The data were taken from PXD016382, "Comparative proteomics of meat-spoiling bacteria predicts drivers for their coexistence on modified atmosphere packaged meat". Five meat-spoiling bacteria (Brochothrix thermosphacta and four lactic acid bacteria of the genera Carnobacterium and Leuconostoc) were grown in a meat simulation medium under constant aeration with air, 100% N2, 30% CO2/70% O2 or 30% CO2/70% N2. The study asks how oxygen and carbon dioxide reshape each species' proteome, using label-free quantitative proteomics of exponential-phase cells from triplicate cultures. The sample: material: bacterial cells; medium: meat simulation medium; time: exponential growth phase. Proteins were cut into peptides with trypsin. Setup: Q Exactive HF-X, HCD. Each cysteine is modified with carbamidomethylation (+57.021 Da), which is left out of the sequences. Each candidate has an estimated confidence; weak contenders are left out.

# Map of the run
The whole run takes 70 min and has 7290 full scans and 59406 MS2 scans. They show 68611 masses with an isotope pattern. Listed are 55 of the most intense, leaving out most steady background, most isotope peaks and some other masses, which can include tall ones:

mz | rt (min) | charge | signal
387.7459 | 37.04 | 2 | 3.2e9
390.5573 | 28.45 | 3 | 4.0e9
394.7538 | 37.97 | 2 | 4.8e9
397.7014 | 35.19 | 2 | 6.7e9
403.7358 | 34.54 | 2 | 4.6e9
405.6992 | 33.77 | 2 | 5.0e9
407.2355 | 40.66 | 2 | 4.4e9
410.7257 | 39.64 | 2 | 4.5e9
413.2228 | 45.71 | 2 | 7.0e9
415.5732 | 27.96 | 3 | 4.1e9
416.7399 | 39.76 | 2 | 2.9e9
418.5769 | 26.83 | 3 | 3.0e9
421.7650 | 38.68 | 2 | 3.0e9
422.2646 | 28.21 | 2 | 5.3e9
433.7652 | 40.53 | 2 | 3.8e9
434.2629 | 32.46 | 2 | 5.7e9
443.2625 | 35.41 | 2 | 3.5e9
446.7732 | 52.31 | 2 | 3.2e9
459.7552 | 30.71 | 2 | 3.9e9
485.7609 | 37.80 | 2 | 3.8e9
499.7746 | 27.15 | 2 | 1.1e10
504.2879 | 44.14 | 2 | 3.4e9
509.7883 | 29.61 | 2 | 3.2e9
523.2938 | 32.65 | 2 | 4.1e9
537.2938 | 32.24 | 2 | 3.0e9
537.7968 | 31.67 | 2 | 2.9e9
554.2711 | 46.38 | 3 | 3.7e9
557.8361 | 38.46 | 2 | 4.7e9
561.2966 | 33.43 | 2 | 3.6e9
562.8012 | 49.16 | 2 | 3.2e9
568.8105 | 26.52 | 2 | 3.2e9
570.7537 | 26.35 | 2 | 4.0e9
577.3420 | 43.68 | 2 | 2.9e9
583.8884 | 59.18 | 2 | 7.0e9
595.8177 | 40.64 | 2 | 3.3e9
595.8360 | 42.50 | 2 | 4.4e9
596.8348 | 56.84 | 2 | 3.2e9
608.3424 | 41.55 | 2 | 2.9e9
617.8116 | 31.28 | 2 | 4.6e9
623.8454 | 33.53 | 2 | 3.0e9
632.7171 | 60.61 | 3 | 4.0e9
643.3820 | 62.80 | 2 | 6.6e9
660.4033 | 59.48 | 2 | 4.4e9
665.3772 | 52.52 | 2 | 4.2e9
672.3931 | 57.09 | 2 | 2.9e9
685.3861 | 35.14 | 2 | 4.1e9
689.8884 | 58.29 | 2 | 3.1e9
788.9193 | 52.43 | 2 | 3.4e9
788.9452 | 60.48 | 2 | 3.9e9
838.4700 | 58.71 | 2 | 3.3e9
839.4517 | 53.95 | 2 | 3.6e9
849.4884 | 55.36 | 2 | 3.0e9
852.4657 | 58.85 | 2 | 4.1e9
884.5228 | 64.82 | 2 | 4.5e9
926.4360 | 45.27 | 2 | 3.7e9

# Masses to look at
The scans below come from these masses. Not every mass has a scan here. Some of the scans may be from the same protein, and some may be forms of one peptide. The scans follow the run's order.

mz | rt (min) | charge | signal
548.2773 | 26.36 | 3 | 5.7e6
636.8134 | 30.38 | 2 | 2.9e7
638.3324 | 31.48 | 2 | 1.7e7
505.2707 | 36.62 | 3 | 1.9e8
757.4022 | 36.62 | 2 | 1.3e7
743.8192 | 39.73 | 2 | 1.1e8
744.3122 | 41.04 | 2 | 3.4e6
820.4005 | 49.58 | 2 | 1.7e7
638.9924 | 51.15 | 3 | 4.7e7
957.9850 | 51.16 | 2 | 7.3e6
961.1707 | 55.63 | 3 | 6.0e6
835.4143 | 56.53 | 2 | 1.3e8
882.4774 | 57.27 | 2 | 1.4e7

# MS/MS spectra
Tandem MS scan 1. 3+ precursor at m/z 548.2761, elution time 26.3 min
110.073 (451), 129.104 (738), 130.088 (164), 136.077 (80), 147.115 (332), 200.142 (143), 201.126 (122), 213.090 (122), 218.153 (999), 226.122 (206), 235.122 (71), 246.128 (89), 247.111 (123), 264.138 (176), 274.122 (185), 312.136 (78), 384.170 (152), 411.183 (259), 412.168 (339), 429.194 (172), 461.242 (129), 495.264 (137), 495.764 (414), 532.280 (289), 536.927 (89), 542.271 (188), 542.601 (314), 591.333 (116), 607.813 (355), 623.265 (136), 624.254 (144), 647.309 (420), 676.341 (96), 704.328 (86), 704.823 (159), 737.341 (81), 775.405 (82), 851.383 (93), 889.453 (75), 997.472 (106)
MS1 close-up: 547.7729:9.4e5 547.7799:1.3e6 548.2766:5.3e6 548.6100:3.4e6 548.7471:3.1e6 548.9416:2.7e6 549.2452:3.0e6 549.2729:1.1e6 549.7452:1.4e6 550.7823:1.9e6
Possible sequences:
#1 QYHPDINKDAGADAK (confidence 99%)
From: Chaperone protein DnaJ (dnaJ, A0A1D2LEQ7)
Annotation:
110.07	imm(H)
129.10	y1-H2O
130.09	y1-NH3
136.08	imm(Y)
147.12	y1
200.14	y2-H2O
201.13	y2-NH3
213.09	int. PD
218.15	y2
235.12	int. HP
264.14	a2
274.12	b2-H2O
312.14	b5-H2O^2
411.18	b3-H2O
412.17	b3-NH3
429.19	b3
461.24	y5
532.28	y6
542.27	parent-H2O^3
542.60	parent-NH3^3
607.81	y12^2
623.27	b5-H2O
624.25	b5-NH3
647.31	y7
676.34	y13^2
704.33	b13-H2O^2
704.82	b13-NH3^2
737.34	b6-NH3
775.41	y8
851.38	b7-NH3
889.45	y9

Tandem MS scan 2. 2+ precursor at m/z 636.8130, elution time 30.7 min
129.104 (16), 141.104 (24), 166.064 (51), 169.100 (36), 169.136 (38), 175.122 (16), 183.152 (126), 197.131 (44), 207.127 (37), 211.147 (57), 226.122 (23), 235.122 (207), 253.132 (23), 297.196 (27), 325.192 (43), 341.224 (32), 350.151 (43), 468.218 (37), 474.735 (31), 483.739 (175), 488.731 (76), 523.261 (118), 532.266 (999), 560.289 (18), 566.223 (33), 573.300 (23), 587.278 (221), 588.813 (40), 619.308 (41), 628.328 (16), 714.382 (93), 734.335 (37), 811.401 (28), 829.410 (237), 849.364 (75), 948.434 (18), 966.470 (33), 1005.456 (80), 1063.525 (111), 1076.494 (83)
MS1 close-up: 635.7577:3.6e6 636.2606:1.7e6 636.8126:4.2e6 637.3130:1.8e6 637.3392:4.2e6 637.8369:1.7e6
Possible sequences:
#1 VPAGVDDGQQMR (confidence 99%)
From: Chaperone protein DnaJ (dnaJ, A0A1D2LEQ7)
Annotation:
169.14	a2
175.12	y1
197.13	b2
226.12	int. PAG
297.20	a4
325.19	b4
587.28	y11^2
619.31	y5
734.34	y6
849.36	y7
948.43	y8
1005.46	y9
1076.49	y10

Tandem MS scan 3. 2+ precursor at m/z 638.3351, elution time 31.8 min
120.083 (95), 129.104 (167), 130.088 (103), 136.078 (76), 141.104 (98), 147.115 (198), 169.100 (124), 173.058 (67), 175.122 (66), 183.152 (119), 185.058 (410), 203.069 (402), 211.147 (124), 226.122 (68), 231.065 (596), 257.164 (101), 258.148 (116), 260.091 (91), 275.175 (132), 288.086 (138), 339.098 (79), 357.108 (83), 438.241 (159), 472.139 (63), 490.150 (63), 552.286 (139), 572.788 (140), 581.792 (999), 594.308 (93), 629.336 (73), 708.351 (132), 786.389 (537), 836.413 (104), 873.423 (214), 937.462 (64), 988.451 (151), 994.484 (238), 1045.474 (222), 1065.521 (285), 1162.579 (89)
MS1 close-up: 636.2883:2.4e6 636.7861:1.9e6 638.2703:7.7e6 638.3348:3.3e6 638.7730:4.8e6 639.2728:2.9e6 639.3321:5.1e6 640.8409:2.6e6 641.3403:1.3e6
Possible sequences:
#1 IPAGTQNGTNFR (confidence 99%)
From: Chaperone protein DnaJ (dnaJ, A0A1D2LEQ7)
Annotation:
120.08	imm(F)
175.12	y1
183.15	a2
211.15	b2
226.12	int. PAG
572.79	y11-H2O^2
581.79	y11^2
594.31	y5
708.35	y6
836.41	y7
937.46	y8
994.48	y9
1065.52	y10
1162.58	y11
Looks chimeric with: DDGNSFSNYQK (2+, m/z 637.78): y1 147.12, b2 231.07, y2 275.18, b3 288.09, y3 438.24, y4 552.29, y6 786.39, y7 873.42

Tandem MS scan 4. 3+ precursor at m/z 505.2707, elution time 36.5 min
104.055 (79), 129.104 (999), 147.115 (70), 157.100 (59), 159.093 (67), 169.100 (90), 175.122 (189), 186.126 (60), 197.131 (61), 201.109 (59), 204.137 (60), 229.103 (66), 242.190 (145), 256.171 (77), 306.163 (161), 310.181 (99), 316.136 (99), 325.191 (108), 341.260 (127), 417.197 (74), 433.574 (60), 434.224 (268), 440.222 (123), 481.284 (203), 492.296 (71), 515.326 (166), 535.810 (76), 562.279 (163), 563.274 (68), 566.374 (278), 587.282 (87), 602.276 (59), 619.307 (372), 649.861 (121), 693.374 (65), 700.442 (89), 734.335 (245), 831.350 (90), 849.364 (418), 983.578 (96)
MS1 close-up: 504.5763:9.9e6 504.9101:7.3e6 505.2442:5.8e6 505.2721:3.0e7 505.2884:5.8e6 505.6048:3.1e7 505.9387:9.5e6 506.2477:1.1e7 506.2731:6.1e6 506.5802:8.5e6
Relative to scan 2, this peptide measures about 241.18 Da heavier. The peaks in common include scan 2's y1, y5, y6, y7 and y11^2. Shifted by that mass: scan 2's b4 to 566.37 (b6 here).
Possible sequences:
#1 LKVPAGVDDGQQMR (confidence 99%)
From: Chaperone protein DnaJ (dnaJ, A0A1D2LEQ7)
Annotation:
104.06	imm(M)
129.10	int. GV-CO
157.10	int. GV
169.10	int. PA
175.12	y1
197.13	int. VP
242.19	b2
306.16	y2
325.19	int. VPAG
341.26	b3
417.20	y3-NH3
434.22	y3
440.22	int. PAGVD
562.28	y4
566.37	b6
587.28	y11^2
602.28	y5-NH3
619.31	y5
734.34	y6
831.35	y7-H2O
849.36	y7

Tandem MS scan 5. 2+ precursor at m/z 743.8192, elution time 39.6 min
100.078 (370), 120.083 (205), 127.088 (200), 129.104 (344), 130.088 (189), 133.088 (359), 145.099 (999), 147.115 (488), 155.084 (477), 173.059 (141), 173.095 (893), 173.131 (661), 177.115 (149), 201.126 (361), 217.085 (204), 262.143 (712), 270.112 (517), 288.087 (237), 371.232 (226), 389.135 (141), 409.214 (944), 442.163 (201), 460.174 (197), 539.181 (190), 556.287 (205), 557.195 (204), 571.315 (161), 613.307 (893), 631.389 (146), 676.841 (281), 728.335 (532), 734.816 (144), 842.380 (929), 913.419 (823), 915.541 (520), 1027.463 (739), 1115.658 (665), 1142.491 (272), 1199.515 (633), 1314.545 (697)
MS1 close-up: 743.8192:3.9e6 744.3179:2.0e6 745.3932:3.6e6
Possible sequences:
#1 ATDGDNANDGFFDK (confidence 99%)
From: Chaperone protein DnaJ (dnaJ, A0A1D2LEQ7)
Annotation:
120.08	imm(F)
129.10	y1-H2O
130.09	y1-NH3
145.10	a2
147.12	y1
155.08	b2-H2O
173.06	int. DG
173.10	b2
217.09	int. TD
262.14	y2
270.11	b3-H2O
288.09	int. DGD
389.14	int. TDGD
409.21	y3
442.16	b5-H2O
460.17	b5
556.29	y4
557.20	b6-NH3
613.31	y5
728.34	y6
734.82	parent-H2O^2
842.38	y7
913.42	y8
1027.46	y9
1142.49	y10
1199.52	y11
1314.55	y12

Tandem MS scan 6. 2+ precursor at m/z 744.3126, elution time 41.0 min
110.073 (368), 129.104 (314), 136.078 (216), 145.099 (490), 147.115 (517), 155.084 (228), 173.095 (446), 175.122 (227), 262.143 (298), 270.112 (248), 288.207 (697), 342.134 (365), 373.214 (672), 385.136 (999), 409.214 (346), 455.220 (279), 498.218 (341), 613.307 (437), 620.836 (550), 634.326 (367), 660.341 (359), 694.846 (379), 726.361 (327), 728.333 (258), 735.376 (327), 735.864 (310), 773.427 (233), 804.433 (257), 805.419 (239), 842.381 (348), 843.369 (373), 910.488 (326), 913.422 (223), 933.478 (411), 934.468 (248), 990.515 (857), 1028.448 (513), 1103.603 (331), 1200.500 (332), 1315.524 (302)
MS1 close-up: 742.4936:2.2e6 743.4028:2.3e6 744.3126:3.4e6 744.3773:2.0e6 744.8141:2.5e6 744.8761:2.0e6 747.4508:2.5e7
Against scan 5, this peptide measures about 0.99 Da heavier. The peaks in common include that scan's b2, y1, y2, y3, y5, y6, y7 and y8. Moved by the same mass: that scan's y9 to 1028.45, y11 to 1200.50, y12 to 1315.52.
Possible sequences:
#1 ATDGDN[+0.9840]ANDGFFDK (confidence 95%)
From: Chaperone protein DnaJ (dnaJ, A0A1D2LEQ7)
Annotation:
129.10	y1-H2O
145.10	a2
147.12	y1
155.08	b2-H2O
173.10	b2
262.14	y2
270.11	b3-H2O
409.21	y3
613.31	y5
728.33	y6
842.38	y7
913.42	y8
1028.45	y9
1200.50	y11
1315.52	y12

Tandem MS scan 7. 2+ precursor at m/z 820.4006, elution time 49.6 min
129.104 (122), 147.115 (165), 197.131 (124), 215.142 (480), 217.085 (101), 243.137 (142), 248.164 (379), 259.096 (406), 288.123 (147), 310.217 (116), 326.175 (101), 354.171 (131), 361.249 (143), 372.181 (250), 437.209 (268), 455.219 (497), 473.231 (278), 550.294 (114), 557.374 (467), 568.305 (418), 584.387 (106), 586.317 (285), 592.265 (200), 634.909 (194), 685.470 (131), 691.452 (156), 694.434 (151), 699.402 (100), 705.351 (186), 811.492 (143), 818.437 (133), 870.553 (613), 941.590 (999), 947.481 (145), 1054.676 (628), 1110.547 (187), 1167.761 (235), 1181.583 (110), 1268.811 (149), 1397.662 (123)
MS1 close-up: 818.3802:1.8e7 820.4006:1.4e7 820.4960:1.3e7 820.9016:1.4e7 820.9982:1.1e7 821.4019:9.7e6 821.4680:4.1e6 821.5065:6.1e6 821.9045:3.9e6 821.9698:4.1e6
Possible sequences:
#1 EISEAYEILSDDQK (confidence 85%)
#2 EIESAYEILSDDQK (confidence 15%)
From: Chaperone protein DnaJ (dnaJ, A0A1D2LEQ7)
Annotation for the first candidate:
129.10	y1-H2O
147.12	y1
215.14	a2
243.14	b2
288.12	int. SEA
592.27	y5
705.35	y6
818.44	y7
947.48	y8
1110.55	y9
1181.58	y10
1397.66	y12

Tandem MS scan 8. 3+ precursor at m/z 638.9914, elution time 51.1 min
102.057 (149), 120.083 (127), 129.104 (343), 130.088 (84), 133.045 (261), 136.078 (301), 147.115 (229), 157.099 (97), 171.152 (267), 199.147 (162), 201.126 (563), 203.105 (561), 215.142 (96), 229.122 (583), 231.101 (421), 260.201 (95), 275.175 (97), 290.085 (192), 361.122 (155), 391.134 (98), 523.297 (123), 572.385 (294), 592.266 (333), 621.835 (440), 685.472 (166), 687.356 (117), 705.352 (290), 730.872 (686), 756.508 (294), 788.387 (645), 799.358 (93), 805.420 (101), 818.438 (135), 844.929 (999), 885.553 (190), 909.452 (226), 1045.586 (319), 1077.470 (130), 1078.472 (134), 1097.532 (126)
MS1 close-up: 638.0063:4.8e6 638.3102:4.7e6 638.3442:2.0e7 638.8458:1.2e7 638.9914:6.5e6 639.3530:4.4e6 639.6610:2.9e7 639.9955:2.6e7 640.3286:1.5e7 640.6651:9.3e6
Relative to scan 7, this peptide measures about 275.17 Da heavier. Shared peaks include scan 7's y1, y5, y6 and y7.
Possible sequences:
#1 FKEISEAYEILSDDQK (confidence 90%)
From: Chaperone protein DnaJ (dnaJ, A0A1D2LEQ7)
Annotation:
102.06	imm(E)
120.08	imm(F)
129.10	y1-H2O
130.09	y1-NH3
136.08	imm(Y)
147.12	y1
275.18	y2
592.27	y5
705.35	y6
788.39	b7-NH3
805.42	b7
818.44	y7
1097.53	b9
Looks chimeric with: TECEAIAQLIK (2+, m/z 638.34): b2 231.10, y2 260.20, b3 391.13, y5 572.39, y6 685.47, y7 756.51, y8 885.55, y9 1045.59

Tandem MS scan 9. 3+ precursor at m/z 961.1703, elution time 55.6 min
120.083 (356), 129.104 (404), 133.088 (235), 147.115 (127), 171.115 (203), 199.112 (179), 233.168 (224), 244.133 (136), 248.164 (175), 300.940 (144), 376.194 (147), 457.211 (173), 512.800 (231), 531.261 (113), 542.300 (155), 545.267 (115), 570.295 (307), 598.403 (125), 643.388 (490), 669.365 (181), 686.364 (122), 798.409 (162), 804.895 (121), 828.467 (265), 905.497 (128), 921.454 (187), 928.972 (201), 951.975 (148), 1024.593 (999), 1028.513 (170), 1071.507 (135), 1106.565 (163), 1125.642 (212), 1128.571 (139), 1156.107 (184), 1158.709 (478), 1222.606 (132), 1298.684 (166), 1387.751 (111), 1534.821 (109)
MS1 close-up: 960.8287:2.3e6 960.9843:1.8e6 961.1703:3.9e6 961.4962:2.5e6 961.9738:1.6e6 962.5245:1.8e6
Possible sequences:
#1 TPSGNIVETGDFKFDFTPVGQPANITK as its M+1 isotope (confidence 98%)
From: Ribonuclease J (rnjA, A0A1D2KE14)
Annotation:
120.08	imm(F)
129.10	y1-H2O
147.12	y1
171.12	a2
199.11	b2
248.16	y2
457.21	b5
512.80	y10^2
542.30	a6
570.30	b6
643.39	y6
669.37	b7
798.41	b8
804.90	b15^2
828.47	y8
905.50	y16^2
1024.59	y10
1071.51	b11
1106.57	y20^2
1125.64	y11
1156.11	y21^2
1387.75	y13
1534.82	y14

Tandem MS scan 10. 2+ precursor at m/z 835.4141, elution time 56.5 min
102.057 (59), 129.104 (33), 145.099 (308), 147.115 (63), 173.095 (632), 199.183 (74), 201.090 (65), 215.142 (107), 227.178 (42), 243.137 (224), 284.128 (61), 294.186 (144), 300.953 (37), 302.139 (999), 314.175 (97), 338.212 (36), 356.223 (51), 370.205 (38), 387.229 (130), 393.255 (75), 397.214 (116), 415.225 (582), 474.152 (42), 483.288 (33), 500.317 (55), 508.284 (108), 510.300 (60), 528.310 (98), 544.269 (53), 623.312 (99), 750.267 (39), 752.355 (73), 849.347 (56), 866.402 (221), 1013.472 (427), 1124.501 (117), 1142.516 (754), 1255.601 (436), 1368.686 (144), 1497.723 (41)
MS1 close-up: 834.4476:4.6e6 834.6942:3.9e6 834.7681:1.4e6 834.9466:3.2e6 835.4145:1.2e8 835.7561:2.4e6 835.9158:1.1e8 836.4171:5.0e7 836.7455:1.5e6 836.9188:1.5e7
Possible sequences:
#1 TAELIEFNEDDVFK (confidence 99%)
From: Ribonuclease J (rnjA, A0A1D2KE14)
Annotation:
102.06	imm(E)
129.10	y1-H2O
145.10	a2
147.12	y1
173.10	b2
199.18	int. LI-CO
201.09	int. AE
215.14	int. EL-CO
227.18	int. LI
243.14	int. EL
284.13	b3-H2O
294.19	y2
302.14	b3
314.18	int. AEL
338.21	int. ELI-H2O
356.22	int. ELI
387.23	a4
393.26	y3
397.21	b4-H2O
415.23	b4
474.15	int. NEDD
500.32	a5
508.28	y4
510.30	b5-H2O
528.31	b5
623.31	y5
752.36	y6
866.40	y7
1013.47	y8
1124.50	y9-H2O
1142.52	y9
1255.60	y10
1368.69	y11
1497.72	y12

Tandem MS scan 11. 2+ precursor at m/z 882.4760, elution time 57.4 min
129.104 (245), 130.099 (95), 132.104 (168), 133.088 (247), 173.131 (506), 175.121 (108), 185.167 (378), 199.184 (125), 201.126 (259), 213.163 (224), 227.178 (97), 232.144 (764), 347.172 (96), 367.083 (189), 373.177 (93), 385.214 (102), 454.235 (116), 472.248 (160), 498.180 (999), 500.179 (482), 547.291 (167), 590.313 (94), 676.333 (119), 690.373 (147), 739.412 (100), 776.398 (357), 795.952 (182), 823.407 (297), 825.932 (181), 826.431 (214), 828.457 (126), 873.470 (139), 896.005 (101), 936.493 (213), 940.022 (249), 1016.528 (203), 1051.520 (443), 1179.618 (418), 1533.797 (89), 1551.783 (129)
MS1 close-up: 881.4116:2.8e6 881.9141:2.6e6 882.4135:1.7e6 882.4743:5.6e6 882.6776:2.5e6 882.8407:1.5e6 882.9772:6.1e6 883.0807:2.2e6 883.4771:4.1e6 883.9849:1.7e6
Possible sequences:
#1 IVGDSIKDIFETVDGR (confidence 99%)
From: Ribonuclease J (rnjA, A0A1D2KE14)
Annotation:
173.13	int. SI-CO
175.12	y1
185.17	a2
201.13	int. SI
213.16	b2
232.14	y2
347.17	y3
373.18	int. GDSI
385.21	b4
454.24	b5-H2O
472.25	b5
547.29	y5
590.31	y10^2
676.33	y6
690.37	y12^2
776.40	y14^2
823.41	y7
825.93	y15^2
826.43	y15^2 isotope
828.46	b8
873.47	parent-H2O^2
936.49	y8
1051.52	y9
1179.62	y10
1551.78	y14

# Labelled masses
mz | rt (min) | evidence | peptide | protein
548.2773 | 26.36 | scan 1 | QYHPDINKDAGADAK | dnaJ
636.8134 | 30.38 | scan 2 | VPAGVDDGQQMR | dnaJ
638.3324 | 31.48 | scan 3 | IPAGTQNGTNFR | dnaJ
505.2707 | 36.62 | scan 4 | LKVPAGVDDGQQMR | dnaJ
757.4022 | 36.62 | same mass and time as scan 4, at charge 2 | LKVPAGVDDGQQMR | dnaJ
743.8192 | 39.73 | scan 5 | ATDGDNANDGFFDK | dnaJ
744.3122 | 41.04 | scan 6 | ATDGDN[+0.9840]ANDGFFDK | dnaJ
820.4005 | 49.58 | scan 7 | EISEAYEILSDDQK | dnaJ
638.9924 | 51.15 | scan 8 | FKEISEAYEILSDDQK | dnaJ
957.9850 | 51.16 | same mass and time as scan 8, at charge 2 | FKEISEAYEILSDDQK | dnaJ
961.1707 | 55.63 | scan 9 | TPSGNIVETGDFKFDFTPVGQPANITK as its M+1 isotope | rnjA
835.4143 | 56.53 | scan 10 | TAELIEFNEDDVFK | rnjA
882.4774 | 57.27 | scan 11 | IVGDSIKDIFETVDGR | rnjA

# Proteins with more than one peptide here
- Scans 1, 2, 3, 4, 5, 6, 7 and 8: 7 peptides of Chaperone protein DnaJ (dnaJ, A0A1D2LEQ7). These scans cover residues 31-61, 161-174, 240-251 and 294-307 of its 315 residues.
- Scans 9, 10 and 11: 3 peptides of Ribonuclease J (rnjA, A0A1D2KE14). These scans cover residues 116-129, 154-180 and 210-225 of its 558 residues.